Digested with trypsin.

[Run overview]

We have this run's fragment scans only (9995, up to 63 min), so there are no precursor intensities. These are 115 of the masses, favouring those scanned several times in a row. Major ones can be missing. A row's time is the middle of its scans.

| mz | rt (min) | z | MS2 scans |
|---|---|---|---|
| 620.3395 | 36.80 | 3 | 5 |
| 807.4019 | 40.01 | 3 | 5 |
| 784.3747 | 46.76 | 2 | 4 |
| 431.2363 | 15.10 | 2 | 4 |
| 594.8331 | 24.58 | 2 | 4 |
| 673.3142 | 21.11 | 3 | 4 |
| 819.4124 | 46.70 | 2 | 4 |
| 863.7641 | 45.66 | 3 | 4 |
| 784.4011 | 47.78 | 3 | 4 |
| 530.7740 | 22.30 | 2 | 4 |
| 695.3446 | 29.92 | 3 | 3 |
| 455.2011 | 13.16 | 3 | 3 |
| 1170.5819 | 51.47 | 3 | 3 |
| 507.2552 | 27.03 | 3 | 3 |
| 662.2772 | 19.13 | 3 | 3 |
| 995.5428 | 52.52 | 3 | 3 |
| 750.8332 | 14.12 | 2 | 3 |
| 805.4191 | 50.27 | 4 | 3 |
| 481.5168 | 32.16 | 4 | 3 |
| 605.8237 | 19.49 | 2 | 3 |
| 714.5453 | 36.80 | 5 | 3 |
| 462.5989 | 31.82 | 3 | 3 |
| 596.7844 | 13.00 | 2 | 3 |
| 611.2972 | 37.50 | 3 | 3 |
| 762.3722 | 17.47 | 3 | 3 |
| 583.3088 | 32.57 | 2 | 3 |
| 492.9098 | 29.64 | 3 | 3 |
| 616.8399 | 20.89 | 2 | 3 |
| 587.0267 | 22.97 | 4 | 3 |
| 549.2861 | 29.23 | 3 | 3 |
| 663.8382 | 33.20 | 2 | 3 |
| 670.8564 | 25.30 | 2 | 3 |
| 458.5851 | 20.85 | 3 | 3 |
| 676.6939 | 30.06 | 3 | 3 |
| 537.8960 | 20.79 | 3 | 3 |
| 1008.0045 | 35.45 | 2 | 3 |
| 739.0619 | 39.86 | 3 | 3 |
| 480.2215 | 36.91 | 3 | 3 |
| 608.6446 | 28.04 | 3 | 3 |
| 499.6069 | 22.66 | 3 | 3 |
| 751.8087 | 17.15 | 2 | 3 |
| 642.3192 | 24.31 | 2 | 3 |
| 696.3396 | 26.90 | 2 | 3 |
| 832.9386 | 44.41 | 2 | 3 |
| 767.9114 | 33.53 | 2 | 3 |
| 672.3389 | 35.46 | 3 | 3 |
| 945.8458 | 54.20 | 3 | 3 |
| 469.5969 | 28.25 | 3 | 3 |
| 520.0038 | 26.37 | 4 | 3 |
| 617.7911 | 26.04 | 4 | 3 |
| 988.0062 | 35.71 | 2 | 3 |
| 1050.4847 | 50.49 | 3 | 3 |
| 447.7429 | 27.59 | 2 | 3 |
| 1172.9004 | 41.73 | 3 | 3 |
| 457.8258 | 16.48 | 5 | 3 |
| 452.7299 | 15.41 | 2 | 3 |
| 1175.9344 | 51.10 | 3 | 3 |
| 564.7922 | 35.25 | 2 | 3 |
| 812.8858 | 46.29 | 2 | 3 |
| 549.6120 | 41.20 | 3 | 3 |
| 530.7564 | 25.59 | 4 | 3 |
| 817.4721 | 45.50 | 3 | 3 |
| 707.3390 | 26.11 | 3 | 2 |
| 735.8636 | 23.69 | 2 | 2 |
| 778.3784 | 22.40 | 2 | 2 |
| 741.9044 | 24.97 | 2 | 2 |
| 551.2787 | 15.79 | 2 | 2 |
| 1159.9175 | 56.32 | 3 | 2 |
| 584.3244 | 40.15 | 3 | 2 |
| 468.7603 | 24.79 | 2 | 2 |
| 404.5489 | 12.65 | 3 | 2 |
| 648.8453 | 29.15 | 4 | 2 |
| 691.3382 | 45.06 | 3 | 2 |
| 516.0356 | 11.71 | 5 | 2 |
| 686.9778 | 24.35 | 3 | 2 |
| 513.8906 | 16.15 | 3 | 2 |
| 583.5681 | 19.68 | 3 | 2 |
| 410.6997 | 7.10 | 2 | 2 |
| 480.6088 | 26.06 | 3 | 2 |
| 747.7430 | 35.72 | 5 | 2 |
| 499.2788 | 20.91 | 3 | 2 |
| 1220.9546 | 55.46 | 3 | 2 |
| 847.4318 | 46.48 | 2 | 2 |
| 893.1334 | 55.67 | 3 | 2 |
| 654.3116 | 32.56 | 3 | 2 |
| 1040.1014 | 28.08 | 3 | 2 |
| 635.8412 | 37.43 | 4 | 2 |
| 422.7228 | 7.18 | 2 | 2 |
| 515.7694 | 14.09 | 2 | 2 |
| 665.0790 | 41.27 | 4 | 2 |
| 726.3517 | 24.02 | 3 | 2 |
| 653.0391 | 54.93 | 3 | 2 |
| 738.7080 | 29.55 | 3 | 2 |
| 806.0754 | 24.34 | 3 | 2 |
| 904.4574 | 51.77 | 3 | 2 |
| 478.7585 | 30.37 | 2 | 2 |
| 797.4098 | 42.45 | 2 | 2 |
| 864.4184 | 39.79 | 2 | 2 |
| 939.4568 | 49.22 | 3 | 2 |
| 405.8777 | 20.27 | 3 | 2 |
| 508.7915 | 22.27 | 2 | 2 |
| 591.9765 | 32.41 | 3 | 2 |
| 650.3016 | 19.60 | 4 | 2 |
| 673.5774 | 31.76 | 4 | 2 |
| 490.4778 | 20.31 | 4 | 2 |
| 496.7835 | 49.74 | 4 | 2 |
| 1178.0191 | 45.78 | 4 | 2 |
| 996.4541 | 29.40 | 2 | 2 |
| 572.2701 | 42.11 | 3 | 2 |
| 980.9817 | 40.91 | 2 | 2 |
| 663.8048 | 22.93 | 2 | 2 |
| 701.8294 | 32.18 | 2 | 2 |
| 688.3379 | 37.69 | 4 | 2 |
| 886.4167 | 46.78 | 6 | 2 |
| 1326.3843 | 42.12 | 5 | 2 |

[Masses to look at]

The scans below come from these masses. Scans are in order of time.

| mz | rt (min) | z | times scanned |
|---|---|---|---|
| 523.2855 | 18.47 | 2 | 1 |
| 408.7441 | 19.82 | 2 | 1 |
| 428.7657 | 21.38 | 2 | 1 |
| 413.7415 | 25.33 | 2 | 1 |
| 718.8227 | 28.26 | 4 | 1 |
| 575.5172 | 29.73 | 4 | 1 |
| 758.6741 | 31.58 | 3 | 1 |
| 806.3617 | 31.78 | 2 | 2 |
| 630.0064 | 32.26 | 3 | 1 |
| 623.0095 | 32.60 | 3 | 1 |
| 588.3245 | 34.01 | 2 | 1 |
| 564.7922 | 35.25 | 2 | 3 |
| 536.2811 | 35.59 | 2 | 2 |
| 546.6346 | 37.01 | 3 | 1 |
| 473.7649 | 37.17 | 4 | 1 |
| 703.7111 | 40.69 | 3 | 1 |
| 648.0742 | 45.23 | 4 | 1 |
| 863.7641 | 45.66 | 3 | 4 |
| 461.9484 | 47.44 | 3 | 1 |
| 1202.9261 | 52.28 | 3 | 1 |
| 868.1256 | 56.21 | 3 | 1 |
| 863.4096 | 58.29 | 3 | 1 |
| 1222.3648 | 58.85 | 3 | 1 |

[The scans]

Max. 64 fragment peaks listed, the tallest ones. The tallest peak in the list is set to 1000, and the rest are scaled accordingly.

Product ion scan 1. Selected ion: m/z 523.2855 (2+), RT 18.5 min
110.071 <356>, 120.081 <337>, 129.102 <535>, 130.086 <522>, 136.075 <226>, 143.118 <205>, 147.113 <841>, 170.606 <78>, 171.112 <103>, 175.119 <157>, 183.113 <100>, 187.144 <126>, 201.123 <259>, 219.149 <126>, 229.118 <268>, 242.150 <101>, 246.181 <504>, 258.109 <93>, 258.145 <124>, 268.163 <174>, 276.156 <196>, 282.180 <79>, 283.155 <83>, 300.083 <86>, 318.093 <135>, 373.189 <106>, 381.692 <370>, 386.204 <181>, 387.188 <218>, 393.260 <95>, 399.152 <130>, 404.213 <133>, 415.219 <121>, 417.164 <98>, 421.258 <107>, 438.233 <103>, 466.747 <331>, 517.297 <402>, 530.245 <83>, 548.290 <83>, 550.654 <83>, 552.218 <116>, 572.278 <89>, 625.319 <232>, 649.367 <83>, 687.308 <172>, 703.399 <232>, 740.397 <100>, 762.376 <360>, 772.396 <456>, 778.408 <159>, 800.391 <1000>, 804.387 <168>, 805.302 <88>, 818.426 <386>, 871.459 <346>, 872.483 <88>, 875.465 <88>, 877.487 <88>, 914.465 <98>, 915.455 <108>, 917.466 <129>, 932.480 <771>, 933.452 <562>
Top candidate: IGLHEVEVK with a sodium ion in place of a proton (+21.982 Da) (unlocalised)
Conf.: highly likely, 90%
Alternatives: -
Fragment matches: imm. H = 110.071, y1-H2O = 129.102, y1-NH3 = 130.086, a2 = 143.118, y1 = 147.113, b2 = 171.112, internal-VE-CO = 201.123, internal-VE = 229.118, y2 = 246.181, y6²⁺ = 381.692, a4 = 393.260, b4 = 421.258, y7²⁺ = 438.233, y8²⁺ = 466.747, b5 = 572.278, y5 = 625.319, y6 = 762.376, a7 = 772.396, b7 = 800.391, y7 = 875.465, y8-H2O = 914.465, y8-NH3 = 915.455, y8 = 932.480

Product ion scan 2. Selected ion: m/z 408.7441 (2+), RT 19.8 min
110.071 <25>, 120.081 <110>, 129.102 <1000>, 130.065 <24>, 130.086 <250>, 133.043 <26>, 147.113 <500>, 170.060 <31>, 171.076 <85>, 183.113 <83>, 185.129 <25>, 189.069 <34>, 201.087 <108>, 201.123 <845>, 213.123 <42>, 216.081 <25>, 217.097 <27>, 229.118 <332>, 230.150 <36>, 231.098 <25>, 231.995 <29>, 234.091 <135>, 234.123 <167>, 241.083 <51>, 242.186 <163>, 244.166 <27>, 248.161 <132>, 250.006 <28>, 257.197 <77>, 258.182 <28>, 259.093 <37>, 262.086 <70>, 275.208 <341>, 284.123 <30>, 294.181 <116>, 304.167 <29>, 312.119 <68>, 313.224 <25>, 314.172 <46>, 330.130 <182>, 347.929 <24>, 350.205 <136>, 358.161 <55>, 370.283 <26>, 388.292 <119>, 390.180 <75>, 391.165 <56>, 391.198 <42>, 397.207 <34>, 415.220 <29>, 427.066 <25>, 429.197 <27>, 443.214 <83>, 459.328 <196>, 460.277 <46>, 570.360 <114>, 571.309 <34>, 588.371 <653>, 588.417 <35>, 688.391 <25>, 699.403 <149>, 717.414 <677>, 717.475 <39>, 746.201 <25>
Top candidate: EVEALKK
Conf.: about even, 55%
Alternatives: VEEALKK (about even, 40%)
Fragment matches, taking the likeliest candidate: y1-H2O = 129.102, y1-NH3 = 130.086, y1 = 147.113, internal-AL = 185.129, internal-EA = 201.087, a2 = 201.123, b2 = 229.118, internal-LK = 242.186, y2-H2O = 257.197, y2-NH3 = 258.182, y2 = 275.208, internal-ALK = 313.224, internal-EAL = 314.172, b3 = 358.161, y3-H2O = 370.283, y3 = 388.292, b4 = 429.197, y4 = 459.328, y5-H2O = 570.360, y5 = 588.371

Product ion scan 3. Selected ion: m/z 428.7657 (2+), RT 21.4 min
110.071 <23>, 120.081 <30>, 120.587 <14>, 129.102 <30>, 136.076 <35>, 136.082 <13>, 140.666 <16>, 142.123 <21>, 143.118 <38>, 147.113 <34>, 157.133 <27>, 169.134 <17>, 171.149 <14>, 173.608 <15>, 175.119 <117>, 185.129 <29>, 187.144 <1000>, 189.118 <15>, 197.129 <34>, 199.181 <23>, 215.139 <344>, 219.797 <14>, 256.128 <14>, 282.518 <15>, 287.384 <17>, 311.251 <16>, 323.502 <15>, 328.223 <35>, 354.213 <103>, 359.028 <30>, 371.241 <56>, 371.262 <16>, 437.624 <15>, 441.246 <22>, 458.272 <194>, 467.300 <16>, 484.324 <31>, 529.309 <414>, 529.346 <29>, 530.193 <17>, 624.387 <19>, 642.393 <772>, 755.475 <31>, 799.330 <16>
Top candidate: TLLASPVR
Conf.: almost certain, 99%
Alternatives: -
Fragment matches: internal-LA-CO = 157.133, y1 = 175.119, internal-LA = 185.129, a2 = 187.144, b2-H2O = 197.129, b2 = 215.139, internal-ASP = 256.128, b3 = 328.223, y3-NH3 = 354.213, y3 = 371.241, y4-NH3 = 441.246, y4 = 458.272, y5 = 529.309, y6-H2O = 624.387, y6 = 642.393, y7 = 755.475

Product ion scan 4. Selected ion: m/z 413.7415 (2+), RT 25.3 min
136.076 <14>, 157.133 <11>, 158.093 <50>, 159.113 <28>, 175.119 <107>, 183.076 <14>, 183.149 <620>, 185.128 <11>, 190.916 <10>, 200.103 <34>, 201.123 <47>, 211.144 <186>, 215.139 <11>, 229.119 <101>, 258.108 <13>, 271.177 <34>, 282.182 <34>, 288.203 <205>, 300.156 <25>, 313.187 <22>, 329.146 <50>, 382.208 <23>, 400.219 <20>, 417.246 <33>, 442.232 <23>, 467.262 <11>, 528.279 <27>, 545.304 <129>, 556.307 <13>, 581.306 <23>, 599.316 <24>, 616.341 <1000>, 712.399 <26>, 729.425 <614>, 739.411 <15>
Top candidate: PLAQELR
Conf.: almost certain, 99%
Alternatives: -
Fragment matches: internal-LA-CO = 157.133, y1-NH3 = 158.093, y1 = 175.119, a2 = 183.149, internal-LA = 185.128, internal-AQ = 200.103, b2 = 211.144, internal-QE = 258.108, y2-NH3 = 271.177, b3 = 282.182, y2 = 288.203, internal-LAQ = 313.187, internal-AQE = 329.146, y3-NH3 = 400.219, y3 = 417.246, internal-LAQE = 442.232, y4-NH3 = 528.279, y4 = 545.304, y5-NH3 = 599.316, y5 = 616.341, y6-NH3 = 712.399, y6 = 729.425

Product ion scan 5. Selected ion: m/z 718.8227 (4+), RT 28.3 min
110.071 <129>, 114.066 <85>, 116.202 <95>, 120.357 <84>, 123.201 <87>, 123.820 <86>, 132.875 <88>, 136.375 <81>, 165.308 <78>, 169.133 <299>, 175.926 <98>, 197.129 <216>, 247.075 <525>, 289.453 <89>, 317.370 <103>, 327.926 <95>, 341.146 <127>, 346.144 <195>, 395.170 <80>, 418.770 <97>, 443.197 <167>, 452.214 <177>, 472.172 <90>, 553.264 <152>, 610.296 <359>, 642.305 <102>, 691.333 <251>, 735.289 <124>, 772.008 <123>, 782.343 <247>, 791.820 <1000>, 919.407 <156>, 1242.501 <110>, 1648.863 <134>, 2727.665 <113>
Top candidate: MDVPVPPEQTPVPQDC(cam)YHGN(deam)GQSYR
Conf.: highly likely, 90%
Alternatives: -
Fragment matches: imm. H = 110.071, internal-VP-CO = 169.133, internal-VP = 197.129, b2 = 247.075, internal-PQD = 341.146, b3 = 346.144, b4 = 443.197, internal-PPEQ = 452.214, internal-PPEQT = 553.264, y5 = 610.296, y7 = 782.343, y13²⁺ = 791.820, y8 = 919.407, y10 = 1242.501

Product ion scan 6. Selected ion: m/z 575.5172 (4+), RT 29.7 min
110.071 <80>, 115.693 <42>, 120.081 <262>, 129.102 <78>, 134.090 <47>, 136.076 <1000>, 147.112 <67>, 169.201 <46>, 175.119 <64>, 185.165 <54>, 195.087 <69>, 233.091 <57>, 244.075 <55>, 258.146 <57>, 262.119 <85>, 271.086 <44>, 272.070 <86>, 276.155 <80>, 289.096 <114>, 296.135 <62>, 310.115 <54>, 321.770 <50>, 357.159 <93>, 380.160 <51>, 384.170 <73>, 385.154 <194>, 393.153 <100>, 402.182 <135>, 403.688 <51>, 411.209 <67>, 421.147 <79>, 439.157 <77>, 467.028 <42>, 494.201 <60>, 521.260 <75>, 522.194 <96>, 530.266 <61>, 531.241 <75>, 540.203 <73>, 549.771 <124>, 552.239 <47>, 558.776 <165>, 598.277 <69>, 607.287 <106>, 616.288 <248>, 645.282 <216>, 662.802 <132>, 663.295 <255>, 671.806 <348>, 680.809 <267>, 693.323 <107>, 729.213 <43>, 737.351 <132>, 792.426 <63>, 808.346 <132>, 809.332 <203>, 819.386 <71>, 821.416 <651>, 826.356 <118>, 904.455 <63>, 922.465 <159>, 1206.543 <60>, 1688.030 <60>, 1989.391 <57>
Top candidate: QC(cam)IFNYLEN(deam)GHTPYREEK
Conf.: almost certain, 99%
Alternatives: -
Fragment matches: imm. H = 110.071, imm. F = 120.081, y1-H2O = 129.102, imm. Y = 136.076, y1 = 147.112, internal-GH = 195.087, y2-H2O = 258.146, internal-FN = 262.119, b2-H2O = 271.086, b2-NH3 = 272.070, y2 = 276.155, b2 = 289.096, internal-GHT = 296.135, internal-N(deam)GH = 310.115, b3-H2O = 384.170, b3-NH3 = 385.154, b3 = 402.182, y6²⁺ = 411.209, internal-EN(deam)GH = 439.157, y8-H2O²⁺ = 521.260, y8²⁺ = 530.266, b4-H2O = 531.241, y9-H2O²⁺ = 549.771, y9²⁺ = 558.776, y10-H2O²⁺ = 607.287, y10²⁺ = 616.288, b5-H2O = 645.282, b5 = 663.295, y11-H2O²⁺ = 671.806, y11²⁺ = 680.809, y12²⁺ = 737.351, b6-H2O = 808.346, b6-NH3 = 809.332, y6 = 821.416, b6 = 826.356, y7-H2O = 904.455, y7 = 922.465

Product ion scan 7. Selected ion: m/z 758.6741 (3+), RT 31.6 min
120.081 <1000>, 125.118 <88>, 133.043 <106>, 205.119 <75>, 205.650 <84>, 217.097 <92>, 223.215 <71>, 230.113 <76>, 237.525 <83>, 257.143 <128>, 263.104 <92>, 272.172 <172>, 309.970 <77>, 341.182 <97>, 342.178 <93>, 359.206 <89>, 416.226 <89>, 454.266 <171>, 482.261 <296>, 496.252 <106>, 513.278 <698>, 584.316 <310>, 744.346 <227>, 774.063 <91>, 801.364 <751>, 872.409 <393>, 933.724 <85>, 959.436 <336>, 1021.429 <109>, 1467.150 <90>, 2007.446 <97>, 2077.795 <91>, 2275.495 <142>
Top candidate: INNC(cam)KFDEFFSAGC(cam)APGSPR
Conf.: almost certain, 99%
Alternatives: -
Fragment matches: imm. F = 120.081, imm. C(cam) = 133.043, y5²⁺ = 257.143, internal-FD = 263.104, y2 = 272.172, b3 = 342.178, y3 = 359.206, y4 = 416.226, y5-NH3 = 496.252, y5 = 513.278, y6 = 584.316, y7 = 744.346, y8 = 801.364, y9 = 872.409, y10 = 959.436

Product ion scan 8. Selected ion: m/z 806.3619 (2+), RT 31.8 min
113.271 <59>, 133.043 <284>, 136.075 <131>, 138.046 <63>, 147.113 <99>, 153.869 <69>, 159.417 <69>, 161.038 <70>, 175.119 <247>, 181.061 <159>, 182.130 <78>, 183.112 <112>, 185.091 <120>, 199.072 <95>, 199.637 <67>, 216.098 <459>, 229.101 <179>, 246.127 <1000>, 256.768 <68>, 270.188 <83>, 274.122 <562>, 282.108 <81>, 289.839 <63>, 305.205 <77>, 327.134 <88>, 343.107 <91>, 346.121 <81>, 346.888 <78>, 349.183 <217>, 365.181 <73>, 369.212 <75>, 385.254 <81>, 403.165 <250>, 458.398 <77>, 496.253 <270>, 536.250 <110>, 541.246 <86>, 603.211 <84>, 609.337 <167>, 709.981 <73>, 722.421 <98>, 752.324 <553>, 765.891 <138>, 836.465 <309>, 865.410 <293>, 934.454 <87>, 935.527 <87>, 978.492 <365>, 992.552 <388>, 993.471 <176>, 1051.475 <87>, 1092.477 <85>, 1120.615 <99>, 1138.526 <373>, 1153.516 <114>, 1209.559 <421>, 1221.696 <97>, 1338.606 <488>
Top candidate: C(cam)LEAC(cam)LISEETMR
Conf.: almost certain, 99%
Alternatives: -
Fragment matches: a1 = 133.043, y1 = 175.119, a2 = 246.127, b2 = 274.122, b3 = 403.165, y4 = 536.250, y6 = 752.324, y7 = 865.410, y8 = 978.492, y9 = 1138.526, y10 = 1209.559, y11 = 1338.606

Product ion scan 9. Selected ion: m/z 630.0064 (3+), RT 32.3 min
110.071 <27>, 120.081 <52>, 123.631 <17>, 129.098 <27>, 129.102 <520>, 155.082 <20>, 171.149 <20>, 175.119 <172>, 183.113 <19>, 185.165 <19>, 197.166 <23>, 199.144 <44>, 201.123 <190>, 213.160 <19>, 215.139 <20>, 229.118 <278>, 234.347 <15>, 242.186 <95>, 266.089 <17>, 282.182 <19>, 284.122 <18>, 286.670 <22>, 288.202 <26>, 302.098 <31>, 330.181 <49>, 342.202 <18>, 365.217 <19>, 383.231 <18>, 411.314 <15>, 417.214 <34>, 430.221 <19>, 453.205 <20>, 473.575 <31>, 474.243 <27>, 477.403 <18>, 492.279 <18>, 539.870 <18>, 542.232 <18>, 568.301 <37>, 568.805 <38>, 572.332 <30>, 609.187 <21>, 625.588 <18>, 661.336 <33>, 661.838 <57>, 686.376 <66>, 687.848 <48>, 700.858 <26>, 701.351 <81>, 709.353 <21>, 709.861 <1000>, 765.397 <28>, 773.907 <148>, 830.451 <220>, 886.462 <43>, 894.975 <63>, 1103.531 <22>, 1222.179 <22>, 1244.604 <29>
Top candidate: VELKPGETLNVNFHLR with a sodium ion in place of a proton (+21.982 Da); the site is not settled
Conf.: highly likely, 90%
Alternatives: -
Fragment matches: imm. H = 110.071, imm. F = 120.081, internal-PG = 155.082, y1 = 175.119, a2 = 201.123, internal-TL = 215.139, b2 = 229.118, internal-LK = 242.186, y4²⁺ = 286.670, y2 = 288.202, b3 = 342.202, y4 = 572.332, y11²⁺ = 661.336, y5 = 686.376, y12-H2O²⁺ = 700.858, y12-NH3²⁺ = 701.351, y12²⁺ = 709.861, y13-NH3²⁺ = 765.397, y13²⁺ = 773.907, y14²⁺ = 830.451, y15-NH3²⁺ = 886.462, y15²⁺ = 894.975

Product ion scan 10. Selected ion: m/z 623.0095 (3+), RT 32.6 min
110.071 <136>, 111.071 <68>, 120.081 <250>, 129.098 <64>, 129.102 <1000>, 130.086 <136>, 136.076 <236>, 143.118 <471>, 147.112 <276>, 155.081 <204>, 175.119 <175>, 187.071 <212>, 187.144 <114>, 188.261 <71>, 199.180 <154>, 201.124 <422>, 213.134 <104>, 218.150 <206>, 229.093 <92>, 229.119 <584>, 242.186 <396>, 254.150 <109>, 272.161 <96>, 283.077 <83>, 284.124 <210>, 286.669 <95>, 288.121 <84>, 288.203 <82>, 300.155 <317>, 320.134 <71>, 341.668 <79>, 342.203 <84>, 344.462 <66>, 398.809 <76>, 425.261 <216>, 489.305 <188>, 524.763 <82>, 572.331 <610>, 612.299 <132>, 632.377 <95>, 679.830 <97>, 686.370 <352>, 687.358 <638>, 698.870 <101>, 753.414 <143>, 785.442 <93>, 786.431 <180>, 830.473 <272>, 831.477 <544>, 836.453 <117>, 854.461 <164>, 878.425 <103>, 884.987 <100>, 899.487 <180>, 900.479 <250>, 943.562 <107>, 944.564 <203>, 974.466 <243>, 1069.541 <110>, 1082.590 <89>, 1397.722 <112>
Relative to scan 9, this peptide measures about 20.99 Da lighter. Shared peaks include that scan's b2, b3, y1, y2, y4 and y4²⁺.
Top candidate: VELKPGETLNVN(deam)FHLR
Conf.: about even, 50%
Alternatives: VELKPGETLNVNFHLR picked at isotope +1 (less likely, 35%); VELKPGETLN(deam)VNFHLR (less likely, 5%)
Fragment matches, taking the likeliest candidate: imm. H = 110.071, imm. F = 120.081, y1 = 175.119, a2 = 201.124, y3²⁺ = 213.134, b2 = 229.119, internal-PGE = 284.124, y4²⁺ = 286.669, internal-GET = 288.121, y2 = 288.203, b3 = 342.203, y3 = 425.261, y4 = 572.331, internal-PGETLN = 612.299, y5 = 687.358, b7 = 753.414, y6 = 786.431, b8-H2O = 836.453, b8 = 854.461, y12 = 1397.722

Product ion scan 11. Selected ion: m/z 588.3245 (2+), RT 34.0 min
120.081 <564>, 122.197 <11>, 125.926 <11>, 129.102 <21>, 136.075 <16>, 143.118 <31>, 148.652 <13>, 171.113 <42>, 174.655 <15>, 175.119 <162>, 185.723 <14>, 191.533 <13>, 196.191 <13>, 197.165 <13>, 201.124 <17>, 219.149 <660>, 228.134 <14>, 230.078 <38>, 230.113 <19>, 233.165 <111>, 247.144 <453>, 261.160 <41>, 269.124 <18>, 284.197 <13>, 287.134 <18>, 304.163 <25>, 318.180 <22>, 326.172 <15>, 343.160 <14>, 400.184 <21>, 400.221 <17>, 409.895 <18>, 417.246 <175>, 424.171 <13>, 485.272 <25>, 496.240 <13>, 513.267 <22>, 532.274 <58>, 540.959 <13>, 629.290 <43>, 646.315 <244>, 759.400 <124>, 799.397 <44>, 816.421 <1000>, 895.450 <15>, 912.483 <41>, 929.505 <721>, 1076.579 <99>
Top candidate: VFIGINDLER
Conf.: almost certain, 99%
Alternatives: -
Fragment matches: imm. F = 120.081, internal-IG-CO = 143.118, internal-IG = 171.113, y1 = 175.119, a2 = 219.149, internal-IN = 228.134, internal-ND = 230.078, internal-FI-CO = 233.165, b2 = 247.144, internal-FI = 261.160, internal-IGI = 284.197, y2-NH3 = 287.134, y2 = 304.163, internal-FIG = 318.180, internal-IND = 343.160, internal-GIND = 400.184, y3-NH3 = 400.221, b4 = 417.246, y4 = 532.274, y5-NH3 = 629.290, y5 = 646.315, b7 = 759.400, y7-NH3 = 799.397, y7 = 816.421, y8-NH3 = 912.483, y8 = 929.505, y9 = 1076.579

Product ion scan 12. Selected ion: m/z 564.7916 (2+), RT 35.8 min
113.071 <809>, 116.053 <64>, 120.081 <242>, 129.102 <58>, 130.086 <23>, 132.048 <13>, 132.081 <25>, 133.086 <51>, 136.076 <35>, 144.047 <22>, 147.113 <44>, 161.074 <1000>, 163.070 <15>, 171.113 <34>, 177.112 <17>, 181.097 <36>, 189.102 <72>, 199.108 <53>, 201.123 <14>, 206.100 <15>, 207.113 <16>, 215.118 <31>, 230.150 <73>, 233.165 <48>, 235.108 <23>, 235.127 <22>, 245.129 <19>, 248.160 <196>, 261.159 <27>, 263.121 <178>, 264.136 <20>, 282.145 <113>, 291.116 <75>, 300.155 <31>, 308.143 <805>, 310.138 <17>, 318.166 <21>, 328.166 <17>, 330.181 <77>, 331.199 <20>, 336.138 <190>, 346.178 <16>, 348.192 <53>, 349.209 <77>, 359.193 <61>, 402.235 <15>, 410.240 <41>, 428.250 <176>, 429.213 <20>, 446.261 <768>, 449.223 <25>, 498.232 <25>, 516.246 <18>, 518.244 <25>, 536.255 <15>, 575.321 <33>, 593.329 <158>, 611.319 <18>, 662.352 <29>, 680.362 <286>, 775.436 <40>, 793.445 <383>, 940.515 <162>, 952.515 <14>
Top candidate: (cam)-MFLSFPTTK
Conf.: highly likely, 85%
Alternatives: other (less likely, 15%)
Fragment matches: imm. F = 120.081, y1-H2O = 129.102, y1-NH3 = 130.086, y1 = 147.113, a1 = 161.074, internal-PT-CO = 171.113, internal-PT-H2O = 181.097, internal-PT = 199.108, internal-LS = 201.123, internal-SF-CO = 207.113, y4-NH3²⁺ = 215.118, y2-H2O = 230.150, internal-FL-CO = 233.165, internal-SF = 235.108, internal-FP = 245.129, y2 = 248.160, internal-FL = 261.159, internal-PTT-H2O = 282.145, internal-PTT = 300.155, a2 = 308.143, internal-FPT-H2O = 328.166, internal-FLS-H2O = 330.181, y3-H2O = 331.199, b2 = 336.138, internal-FPT = 346.178, internal-FLS = 348.192, y3 = 349.209, y4-H2O = 428.250, y4 = 446.261, b3 = 449.223, b4-H2O = 518.244, b4 = 536.255, y5-H2O = 575.321, y5 = 593.329, y6-H2O = 662.352, y6 = 680.362, y7-H2O = 775.436, y7 = 793.445, y8 = 940.515

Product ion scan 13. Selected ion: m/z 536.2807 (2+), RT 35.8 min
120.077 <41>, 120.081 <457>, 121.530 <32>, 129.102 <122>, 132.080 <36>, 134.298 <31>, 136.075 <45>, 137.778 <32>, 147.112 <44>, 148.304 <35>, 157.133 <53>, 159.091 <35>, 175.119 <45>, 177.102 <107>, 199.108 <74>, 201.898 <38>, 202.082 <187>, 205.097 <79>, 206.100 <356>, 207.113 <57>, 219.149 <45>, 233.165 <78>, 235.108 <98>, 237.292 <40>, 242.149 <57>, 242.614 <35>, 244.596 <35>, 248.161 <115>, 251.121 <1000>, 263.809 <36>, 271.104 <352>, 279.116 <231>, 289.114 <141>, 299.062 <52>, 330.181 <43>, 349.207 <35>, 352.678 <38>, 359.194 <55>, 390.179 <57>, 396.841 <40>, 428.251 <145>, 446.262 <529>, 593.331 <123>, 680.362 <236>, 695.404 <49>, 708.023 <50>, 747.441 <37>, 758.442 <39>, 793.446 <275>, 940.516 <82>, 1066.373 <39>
Compared with scan 12, the neutral mass is about 57.02 Da lighter. The peaks in common include scan 12's y1, y2, y3, y4, y5, y6, y7 and y8. Moved by the same mass: scan 12's b2 to 279.116.
Top candidate: MFLSFPTTK
Conf.: almost certain, 99%
Alternatives: -
Fragment matches: imm. F = 120.081, y1-H2O = 129.102, y1 = 147.112, internal-PT = 199.108, internal-SF-CO = 207.113, internal-SF = 235.108, y2 = 248.161, a2 = 251.121, b2 = 279.116, y3 = 349.207, y4-H2O = 428.251, y4 = 446.262, y5 = 593.331, y6 = 680.362, y7 = 793.446, y8 = 940.516

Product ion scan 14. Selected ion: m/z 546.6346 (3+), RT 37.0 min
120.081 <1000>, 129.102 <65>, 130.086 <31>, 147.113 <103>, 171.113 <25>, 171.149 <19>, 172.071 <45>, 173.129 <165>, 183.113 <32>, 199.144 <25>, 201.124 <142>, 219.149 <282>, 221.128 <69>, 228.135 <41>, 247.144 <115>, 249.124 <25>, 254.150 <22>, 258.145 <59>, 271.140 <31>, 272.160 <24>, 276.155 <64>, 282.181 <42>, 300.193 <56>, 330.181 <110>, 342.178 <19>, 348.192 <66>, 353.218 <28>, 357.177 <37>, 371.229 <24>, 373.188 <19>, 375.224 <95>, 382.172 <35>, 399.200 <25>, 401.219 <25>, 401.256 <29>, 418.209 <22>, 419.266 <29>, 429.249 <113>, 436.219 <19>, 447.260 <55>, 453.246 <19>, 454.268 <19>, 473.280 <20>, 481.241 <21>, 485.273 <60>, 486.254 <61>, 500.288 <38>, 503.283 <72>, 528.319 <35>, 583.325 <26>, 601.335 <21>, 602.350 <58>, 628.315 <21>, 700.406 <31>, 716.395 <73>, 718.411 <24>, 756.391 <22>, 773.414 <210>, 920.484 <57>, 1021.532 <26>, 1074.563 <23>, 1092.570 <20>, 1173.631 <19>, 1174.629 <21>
Top candidate: FVTVVATFGNVQVEK
Conf.: almost certain, 99%
Alternatives: -
Fragment matches: imm. F = 120.081, y1-H2O = 129.102, y1-NH3 = 130.086, y1 = 147.113, internal-VA = 171.113, internal-VV-CO = 171.149, internal-GN = 172.071, internal-VT-CO = 173.129, internal-VT-H2O = 183.113, internal-VV = 199.144, internal-VT = 201.124, a2 = 219.149, internal-TF-CO = 221.128, internal-VQ = 228.135, b2 = 247.144, internal-TF = 249.124, internal-VAT-H2O = 254.150, y2-H2O = 258.145, internal-GNV = 271.140, internal-VAT = 272.160, y2 = 276.155, internal-VTV-H2O = 282.181, internal-VTV = 300.193, b3-H2O = 330.181, internal-NVQ = 342.178, b3 = 348.192, internal-QVE = 357.177, internal-TVVA = 371.229, y3 = 375.224, internal-GNVQ = 399.200, internal-FGNV = 418.209, a4 = 419.266, b4-H2O = 429.249, b4 = 447.260, y4-H2O = 485.273, y4-NH3 = 486.254, y4 = 503.283, b5-H2O = 528.319, y5 = 602.350, b7-H2O = 700.406, y6 = 716.395, b7 = 718.411, y7-NH3 = 756.391, y7 = 773.414, y8 = 920.484, y9 = 1021.532, y10-H2O = 1074.563, y10 = 1092.570, y11-H2O = 1173.631, y11-H2O+i = 1174.629

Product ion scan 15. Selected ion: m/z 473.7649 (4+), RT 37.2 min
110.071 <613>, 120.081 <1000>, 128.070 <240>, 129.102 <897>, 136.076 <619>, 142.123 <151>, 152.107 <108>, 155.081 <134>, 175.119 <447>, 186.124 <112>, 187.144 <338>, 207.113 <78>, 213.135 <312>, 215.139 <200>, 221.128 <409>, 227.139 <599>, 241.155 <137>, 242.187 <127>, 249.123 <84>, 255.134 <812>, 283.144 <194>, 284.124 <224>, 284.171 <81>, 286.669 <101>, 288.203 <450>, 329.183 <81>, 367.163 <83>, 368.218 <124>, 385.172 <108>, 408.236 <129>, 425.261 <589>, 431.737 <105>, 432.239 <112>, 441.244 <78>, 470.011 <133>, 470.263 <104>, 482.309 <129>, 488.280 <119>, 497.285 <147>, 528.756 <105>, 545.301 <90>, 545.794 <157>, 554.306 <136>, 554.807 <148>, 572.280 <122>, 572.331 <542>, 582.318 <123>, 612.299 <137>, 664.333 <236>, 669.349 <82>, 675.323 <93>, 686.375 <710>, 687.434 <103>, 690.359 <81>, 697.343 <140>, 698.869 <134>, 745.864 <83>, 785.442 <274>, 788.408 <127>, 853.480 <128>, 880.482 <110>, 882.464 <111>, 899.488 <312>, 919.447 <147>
Compared with scan 9, this peptide measures about 4.03 Da heavier. The peaks in common include that scan's y1, y2, y4, y4²⁺ and y5.
Top candidate: (+26)-VELKPGETLNVNFHLR
Conf.: highly likely, 85%
Alternatives: other (less likely, 15%)
Fragment matches: imm. H = 110.071, imm. F = 120.081, internal-PG = 155.081, y1 = 175.119, internal-TL-CO = 187.144, y3²⁺ = 213.135, internal-TL = 215.139, a2 = 227.139, internal-LK = 242.187, b2 = 255.134, internal-PGE = 284.124, y4²⁺ = 286.669, y2 = 288.203, internal-TLN = 329.183, b3 = 368.218, internal-PGET = 385.172, y3-NH3 = 408.236, y3 = 425.261, b8-H2O²⁺ = 431.737, b8-H2O²⁺+i = 432.239, internal-LNVN = 441.244, b9-H2O²⁺ = 488.280, b9²⁺ = 497.285, b10-H2O²⁺ = 545.301, b10-NH3²⁺ = 545.794, b10²⁺ = 554.306, b10²⁺+i = 554.807, y4 = 572.331, internal-PGETLN = 612.299, y5-NH3 = 669.349, y5 = 686.375, y12-NH3²⁺ = 690.359, y12²⁺ = 698.869, y6 = 785.442, b8 = 880.482, y7-NH3 = 882.464, y7 = 899.488

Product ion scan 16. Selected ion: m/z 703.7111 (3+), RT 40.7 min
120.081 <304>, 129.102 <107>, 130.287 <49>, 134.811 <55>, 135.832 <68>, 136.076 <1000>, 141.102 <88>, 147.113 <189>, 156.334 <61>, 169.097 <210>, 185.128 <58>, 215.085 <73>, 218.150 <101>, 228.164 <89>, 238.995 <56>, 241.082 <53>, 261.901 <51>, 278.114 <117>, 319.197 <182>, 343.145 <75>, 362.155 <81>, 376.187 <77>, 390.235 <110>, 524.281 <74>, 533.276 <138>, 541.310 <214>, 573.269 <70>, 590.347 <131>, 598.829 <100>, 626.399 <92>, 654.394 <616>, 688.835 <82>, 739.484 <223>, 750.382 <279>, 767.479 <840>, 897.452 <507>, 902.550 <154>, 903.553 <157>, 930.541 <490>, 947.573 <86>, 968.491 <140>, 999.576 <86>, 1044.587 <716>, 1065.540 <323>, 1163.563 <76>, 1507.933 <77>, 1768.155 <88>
Top candidate: (cam)-VRVELLYNPAFC(cam)SLATAK
Conf.: more likely than not, 65%
Alternatives: VRVE(cam)LLYNPAFC(cam)SLATAK (less likely, 10%); other (less likely, 25%)
Fragment matches, taking the likeliest candidate: imm. F = 120.081, a1 = 129.102, imm. Y = 136.076, internal-PA-CO = 141.102, y1 = 147.113, internal-PA = 169.097, internal-LA = 185.128, y2 = 218.150, internal-YN = 278.114, y3 = 319.197, y4 = 390.235, b4-NH3 = 524.281, y10²⁺ = 533.276, b4 = 541.310, y6 = 590.347, a5 = 626.399, b5 = 654.394, a6 = 739.484, y7 = 750.382, b6 = 767.479, y8 = 897.452, a7 = 902.550, a7+i = 903.553, b7 = 930.541, y9 = 968.491, b8 = 1044.587, y10 = 1065.540

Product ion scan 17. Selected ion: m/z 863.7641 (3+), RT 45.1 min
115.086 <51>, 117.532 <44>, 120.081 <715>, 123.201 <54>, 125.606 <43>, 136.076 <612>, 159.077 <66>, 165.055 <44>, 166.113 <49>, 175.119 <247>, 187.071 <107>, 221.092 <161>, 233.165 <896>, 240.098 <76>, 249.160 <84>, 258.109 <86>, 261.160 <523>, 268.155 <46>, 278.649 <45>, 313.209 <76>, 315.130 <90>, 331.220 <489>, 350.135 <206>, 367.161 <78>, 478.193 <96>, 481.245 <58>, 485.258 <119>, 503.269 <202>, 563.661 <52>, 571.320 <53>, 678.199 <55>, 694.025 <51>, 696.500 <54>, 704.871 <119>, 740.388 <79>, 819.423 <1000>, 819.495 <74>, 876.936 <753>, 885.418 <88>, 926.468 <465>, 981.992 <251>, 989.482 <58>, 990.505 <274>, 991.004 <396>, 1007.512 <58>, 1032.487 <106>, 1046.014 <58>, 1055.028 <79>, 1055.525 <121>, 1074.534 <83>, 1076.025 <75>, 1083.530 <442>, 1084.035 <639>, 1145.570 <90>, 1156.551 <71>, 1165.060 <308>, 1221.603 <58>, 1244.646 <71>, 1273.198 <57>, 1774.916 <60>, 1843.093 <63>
Top candidate: FLYGEQVDGTAFVIFGVQDGDRR
Conf.: almost certain, 99%
Alternatives: -
Fragment matches: imm. F = 120.081, imm. Y = 136.076, internal-GT = 159.077, y2²⁺ = 166.113, y1 = 175.119, internal-GE = 187.071, internal-YG = 221.092, a2 = 233.165, internal-EQ-H2O = 240.098, internal-EQ = 258.109, b2 = 261.160, y2-H2O = 313.209, internal-GEQ = 315.130, y2 = 331.220, internal-YGE = 350.135, internal-YGEQ = 478.193, b4 = 481.245, y4-H2O = 485.258, y4 = 503.269, y12²⁺ = 704.871, y13²⁺ = 740.388, y15²⁺ = 819.423, y16²⁺ = 876.936, y8-NH3 = 885.418, y17²⁺ = 926.468, y18-NH3²⁺ = 981.992, y18²⁺ = 990.505, y18²⁺+i = 991.004, y9-NH3 = 1032.487, y19-H2O²⁺ = 1046.014, y19²⁺ = 1055.028, y19²⁺+i = 1055.525, y20-H2O²⁺ = 1074.534, y20²⁺ = 1083.530, y20²⁺+i = 1084.035, y10-NH3 = 1145.570, y21-NH3²⁺ = 1156.551, y21²⁺ = 1165.060, y22²⁺ = 1221.603, y11-NH3 = 1244.646

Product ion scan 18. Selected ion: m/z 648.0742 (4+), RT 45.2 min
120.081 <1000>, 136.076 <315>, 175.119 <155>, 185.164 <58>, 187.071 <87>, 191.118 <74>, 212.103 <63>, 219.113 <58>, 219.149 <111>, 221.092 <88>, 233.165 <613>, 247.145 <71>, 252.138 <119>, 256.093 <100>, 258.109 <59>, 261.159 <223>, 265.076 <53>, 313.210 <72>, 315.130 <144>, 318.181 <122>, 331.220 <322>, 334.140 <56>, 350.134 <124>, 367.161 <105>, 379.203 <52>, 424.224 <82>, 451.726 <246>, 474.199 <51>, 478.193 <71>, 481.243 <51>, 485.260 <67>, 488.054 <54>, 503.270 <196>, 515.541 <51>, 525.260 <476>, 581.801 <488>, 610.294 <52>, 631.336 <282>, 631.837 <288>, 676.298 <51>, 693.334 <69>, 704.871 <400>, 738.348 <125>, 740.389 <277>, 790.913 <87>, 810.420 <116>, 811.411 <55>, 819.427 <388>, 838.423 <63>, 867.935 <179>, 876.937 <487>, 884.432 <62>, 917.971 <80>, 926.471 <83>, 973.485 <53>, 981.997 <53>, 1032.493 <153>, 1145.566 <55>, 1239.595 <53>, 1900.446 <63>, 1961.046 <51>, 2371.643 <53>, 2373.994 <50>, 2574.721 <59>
Same neutral mass as scan 17, in a different charge state and at about the same time. Shared peaks include that scan's y1, y2, y4, y12²⁺, y13²⁺, y15²⁺, y16²⁺ and y17²⁺.
Top candidate: FLYGEQVDGTAFVIFGVQDGDRR
Conf.: almost certain, 99%
Alternatives: -
Fragment matches: imm. F = 120.081, imm. Y = 136.076, y1 = 175.119, internal-GE = 187.071, internal-AF-CO = 191.118, internal-AF = 219.113, internal-FV-CO = 219.149, internal-YG = 221.092, a2 = 233.165, internal-FV = 247.145, y4²⁺ = 252.138, internal-EQ = 258.109, b2 = 261.159, y2-H2O = 313.210, internal-GEQ = 315.130, internal-AFV = 318.181, y2 = 331.220, internal-YGE = 350.134, b3 = 424.224, y8²⁺ = 451.726, internal-YGEQ = 478.193, b4 = 481.243, y4-H2O = 485.260, y4 = 503.270, y9²⁺ = 525.260, y10²⁺ = 581.801, b5 = 610.294, y11²⁺ = 631.336, y11²⁺+i = 631.837, y12²⁺ = 704.871, b6 = 738.348, y13²⁺ = 740.389, y14²⁺ = 790.913, y15-H2O²⁺ = 810.420, y15²⁺ = 819.427, y16-H2O²⁺ = 867.935, y16²⁺ = 876.937, y8-H2O = 884.432, y17²⁺ = 926.471, y18-NH3²⁺ = 981.997, y9-NH3 = 1032.493, y10-NH3 = 1145.566

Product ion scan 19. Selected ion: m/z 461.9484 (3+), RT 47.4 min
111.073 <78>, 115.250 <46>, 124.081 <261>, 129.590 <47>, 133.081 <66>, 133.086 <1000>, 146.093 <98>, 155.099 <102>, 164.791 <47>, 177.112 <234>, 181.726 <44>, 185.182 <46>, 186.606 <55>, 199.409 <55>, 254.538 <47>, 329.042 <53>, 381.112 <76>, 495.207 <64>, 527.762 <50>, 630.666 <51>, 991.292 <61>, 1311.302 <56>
Top candidate: not identified

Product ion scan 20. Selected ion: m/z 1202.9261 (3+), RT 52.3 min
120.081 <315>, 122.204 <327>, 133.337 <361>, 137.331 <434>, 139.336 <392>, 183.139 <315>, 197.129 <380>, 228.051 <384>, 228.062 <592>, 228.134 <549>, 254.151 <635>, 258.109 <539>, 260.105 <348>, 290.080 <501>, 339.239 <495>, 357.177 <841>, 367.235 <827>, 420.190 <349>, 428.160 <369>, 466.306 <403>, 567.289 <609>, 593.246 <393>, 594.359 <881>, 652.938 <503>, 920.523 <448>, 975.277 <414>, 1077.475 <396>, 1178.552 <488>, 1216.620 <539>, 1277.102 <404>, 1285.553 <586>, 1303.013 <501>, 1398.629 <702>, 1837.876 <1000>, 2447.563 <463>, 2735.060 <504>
Top candidate: EC(cam)VGFGAVQEVPVGLVQPASAILYDYYNPEH(cam)K
Conf.: less likely, 30%
Alternatives: EC(cam)VGFGAVQEVPVGLVQPASAILYDYYNPE(cam)HK (less likely, 10%); other (about even, 60%)
Fragment matches, taking the likeliest candidate: imm. F = 120.081, internal-GAV = 228.134, internal-PVG = 254.151, b2 = 290.080, internal-VQE = 357.177, internal-PVGL = 367.235, b4-H2O = 428.160, internal-PVGLV = 466.306, y4 = 567.289, b5 = 593.246, internal-PVGLVQ = 594.359, b10 = 1077.475, y9 = 1285.553, y10 = 1398.629, y15 = 1837.876

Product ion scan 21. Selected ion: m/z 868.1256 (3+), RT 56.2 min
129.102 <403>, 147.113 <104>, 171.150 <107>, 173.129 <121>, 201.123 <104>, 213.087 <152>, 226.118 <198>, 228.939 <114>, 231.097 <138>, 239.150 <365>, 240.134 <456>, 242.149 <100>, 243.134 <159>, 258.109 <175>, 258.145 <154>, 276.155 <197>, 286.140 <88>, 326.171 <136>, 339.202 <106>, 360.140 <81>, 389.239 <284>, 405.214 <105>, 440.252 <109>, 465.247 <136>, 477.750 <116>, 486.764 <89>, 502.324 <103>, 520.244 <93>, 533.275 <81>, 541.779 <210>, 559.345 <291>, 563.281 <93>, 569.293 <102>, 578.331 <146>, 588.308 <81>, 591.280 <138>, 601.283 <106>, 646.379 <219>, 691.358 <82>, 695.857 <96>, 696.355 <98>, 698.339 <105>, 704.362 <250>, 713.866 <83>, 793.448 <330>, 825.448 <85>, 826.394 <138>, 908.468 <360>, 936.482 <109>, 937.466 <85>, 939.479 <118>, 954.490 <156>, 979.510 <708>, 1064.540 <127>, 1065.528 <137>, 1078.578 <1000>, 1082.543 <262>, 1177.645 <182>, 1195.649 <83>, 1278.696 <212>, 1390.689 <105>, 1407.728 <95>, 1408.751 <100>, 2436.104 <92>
Top candidate: QKPQITEEQLETVVADFSGLLEK
Conf.: almost certain, 99%
Alternatives: -
Fragment matches: y1-H2O = 129.102, y1 = 147.113, internal-TV-CO = 173.129, internal-TV = 201.123, internal-TE-H2O = 213.087, internal-PQ = 226.118, internal-TE = 231.097, b2-H2O = 239.150, b2-NH3 = 240.134, internal-QI = 242.149, internal-LE = 243.134, internal-EQ = 258.109, y2-H2O = 258.145, y2 = 276.155, internal-VAD = 286.140, internal-PQI = 339.202, internal-TEE = 360.140, y3 = 389.239, internal-FSGL = 405.214, internal-PQIT = 440.252, b4-NH3 = 465.247, b8²⁺ = 477.750, y4 = 502.324, b9²⁺ = 541.779, y5 = 559.345, internal-PQITE = 569.293, b5-NH3 = 578.331, y6 = 646.379, y13-NH3²⁺ = 695.857, y13-NH3²⁺+i = 696.355, internal-PQITEE = 698.339, y7 = 793.448, b7 = 825.448, y8 = 908.468, b8-H2O = 936.482, b8-NH3 = 937.466, b8 = 954.490, y9 = 979.510, b9-H2O = 1064.540, b9-NH3 = 1065.528, y10 = 1078.578, b9 = 1082.543, y11 = 1177.645, y12 = 1278.696, y13 = 1407.728

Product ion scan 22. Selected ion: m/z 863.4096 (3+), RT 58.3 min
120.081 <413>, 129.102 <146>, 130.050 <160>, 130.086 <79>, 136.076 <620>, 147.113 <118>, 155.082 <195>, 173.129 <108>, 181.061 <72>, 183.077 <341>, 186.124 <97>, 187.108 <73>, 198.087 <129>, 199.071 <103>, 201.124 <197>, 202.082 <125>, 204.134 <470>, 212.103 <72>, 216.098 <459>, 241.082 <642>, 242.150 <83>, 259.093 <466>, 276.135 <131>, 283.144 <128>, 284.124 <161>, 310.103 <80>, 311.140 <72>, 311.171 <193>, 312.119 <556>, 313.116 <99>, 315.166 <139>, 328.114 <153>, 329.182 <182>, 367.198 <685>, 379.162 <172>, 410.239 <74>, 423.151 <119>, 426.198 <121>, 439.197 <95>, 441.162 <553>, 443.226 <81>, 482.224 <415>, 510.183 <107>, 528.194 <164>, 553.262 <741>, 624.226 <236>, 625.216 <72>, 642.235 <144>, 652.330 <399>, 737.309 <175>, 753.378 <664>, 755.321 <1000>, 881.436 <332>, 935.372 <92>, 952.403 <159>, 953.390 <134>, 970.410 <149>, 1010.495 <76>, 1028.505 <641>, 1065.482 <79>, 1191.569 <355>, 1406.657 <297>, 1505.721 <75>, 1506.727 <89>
Top candidate: (pyro)-QAEESNLQSLVSQYFQTVADYGK
Conf.: almost certain, 99%
Alternatives: -
Fragment matches: imm. F = 120.081, y1-H2O = 129.102, y1-NH3 = 130.086, imm. Y = 136.076, y1 = 147.113, a2 = 155.082, internal-SL-CO = 173.129, b2 = 183.077, y2-H2O = 186.124, y2-NH3 = 187.108, internal-QS-H2O = 198.087, internal-SL = 201.124, internal-SN = 202.082, y2 = 204.134, internal-QS = 216.098, internal-EE-H2O = 241.082, internal-LQ = 242.150, internal-EE = 259.093, internal-FQ = 276.135, internal-YF-CO = 283.144, a3 = 284.124, internal-YF = 311.140, internal-LQS-H2O = 311.171, b3 = 312.119, internal-SNL = 315.166, internal-LQS = 329.182, y3 = 367.198, internal-SQY = 379.162, b4-H2O = 423.151, internal-QYF = 439.197, b4 = 441.162, internal-SNLQ = 443.226, y4 = 482.224, b5-H2O = 510.183, b5 = 528.194, y5 = 553.262, b6-H2O = 624.226, b6-NH3 = 625.216, b6 = 642.235, y6 = 652.330, b7-H2O = 737.309, y7 = 753.378, b7 = 755.321, y8 = 881.436, b9-H2O = 952.403, b9-NH3 = 953.390, b9 = 970.410, y9-H2O = 1010.495, y9 = 1028.505, b10-H2O = 1065.482, y10 = 1191.569, y12 = 1406.657, y13 = 1505.721, y13+i = 1506.727

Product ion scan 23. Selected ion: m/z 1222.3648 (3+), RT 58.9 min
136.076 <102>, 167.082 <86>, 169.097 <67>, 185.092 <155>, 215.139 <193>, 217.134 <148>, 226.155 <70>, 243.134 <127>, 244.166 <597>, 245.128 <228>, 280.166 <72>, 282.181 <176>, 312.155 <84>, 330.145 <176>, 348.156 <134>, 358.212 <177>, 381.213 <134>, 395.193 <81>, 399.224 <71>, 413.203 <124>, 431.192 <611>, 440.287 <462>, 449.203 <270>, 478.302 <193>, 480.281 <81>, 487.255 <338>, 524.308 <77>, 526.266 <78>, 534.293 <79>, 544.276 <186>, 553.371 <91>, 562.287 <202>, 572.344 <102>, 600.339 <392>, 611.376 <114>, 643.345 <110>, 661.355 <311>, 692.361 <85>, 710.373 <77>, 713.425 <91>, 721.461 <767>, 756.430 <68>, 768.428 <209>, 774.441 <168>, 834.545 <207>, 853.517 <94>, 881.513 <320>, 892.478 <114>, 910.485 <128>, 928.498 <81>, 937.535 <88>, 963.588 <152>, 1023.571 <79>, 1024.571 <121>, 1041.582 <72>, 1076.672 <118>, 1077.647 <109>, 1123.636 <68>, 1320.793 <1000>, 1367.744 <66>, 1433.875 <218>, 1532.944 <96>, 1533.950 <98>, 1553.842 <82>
Top candidate: EISTPSITVLGSSISVPSYTLVLPFLELPALPVPK
Conf.: highly likely, 90%
Alternatives: -
Fragment matches: imm. Y = 136.076, internal-PS-H2O = 167.082, internal-PA = 169.097, internal-PS = 185.092, a2 = 215.139, internal-PF-CO = 217.134, y2-H2O = 226.155, b2 = 243.134, y2 = 244.166, internal-PF = 245.128, internal-LPA = 282.181, b3-H2O = 312.155, internal-PSY-H2O = 330.145, internal-PSY = 348.156, internal-LPF = 358.212, internal-ISTP = 399.224, b4-H2O = 413.203, y4 = 440.287, internal-PSYT = 449.203, internal-PALPV = 478.302, internal-PFLE = 487.255, y5 = 553.371, internal-PSYTL = 562.287, internal-PFLEL = 600.339, internal-PSITVL = 611.376, internal-PSYTLV = 661.355, b7-H2O = 710.373, y7 = 721.461, y8 = 834.545, b9-H2O = 910.485, b9 = 928.498, y9 = 963.588, b10-H2O = 1023.571, b10 = 1041.582, y10 = 1076.672, y12 = 1320.793, b14-H2O = 1367.744, y13 = 1433.875, y14 = 1532.944, y14+i = 1533.950, b16-H2O = 1553.842

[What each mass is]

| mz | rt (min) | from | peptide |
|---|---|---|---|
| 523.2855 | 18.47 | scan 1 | IGLHEVEVK + a sodium ion in place of a proton (+21.982 Da) (site open) |
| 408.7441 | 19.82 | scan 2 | EVEALKK (uncertain) |
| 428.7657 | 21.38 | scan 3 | TLLASPVR |
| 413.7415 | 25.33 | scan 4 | PLAQELR |
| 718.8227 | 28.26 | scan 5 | MDVPVPPEQTPVPQDC(cam)YHGN(deam)GQSYR |
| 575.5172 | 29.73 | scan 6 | QC(cam)IFNYLEN(deam)GHTPYREEK |
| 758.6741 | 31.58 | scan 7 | INNC(cam)KFDEFFSAGC(cam)APGSPR |
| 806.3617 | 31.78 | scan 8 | C(cam)LEAC(cam)LISEETMR |
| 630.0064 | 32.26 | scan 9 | VELKPGETLNVNFHLR with a sodium ion in place of a proton (+21.982 Da) (unlocalised) |
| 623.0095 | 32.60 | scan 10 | VELKPGETLNVN(deam)FHLR (modification uncertain) |
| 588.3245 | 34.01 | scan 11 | VFIGINDLER |
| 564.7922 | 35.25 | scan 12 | (cam)-MFLSFPTTK |
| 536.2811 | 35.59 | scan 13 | MFLSFPTTK |
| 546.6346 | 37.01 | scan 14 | FVTVVATFGNVQVEK |
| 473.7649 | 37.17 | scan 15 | (+26)-VELKPGETLNVNFHLR |
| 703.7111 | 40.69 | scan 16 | (cam)-VRVELLYNPAFC(cam)SLATAK (uncertain) |
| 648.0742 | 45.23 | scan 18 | FLYGEQVDGTAFVIFGVQDGDRR |
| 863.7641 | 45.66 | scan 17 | FLYGEQVDGTAFVIFGVQDGDRR |
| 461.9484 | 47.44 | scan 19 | not assigned |
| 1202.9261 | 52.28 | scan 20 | EC(cam)VGFGAVQEVPVGLVQPASAILYDYYNPEH(cam)K (only a guess) |
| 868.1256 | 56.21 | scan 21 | QKPQITEEQLETVVADFSGLLEK |
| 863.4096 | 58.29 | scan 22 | (pyro)-QAEESNLQSLVSQYFQTVADYGK |
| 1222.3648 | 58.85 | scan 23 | EISTPSITVLGSSISVPSYTLVLPFLELPALPVPK |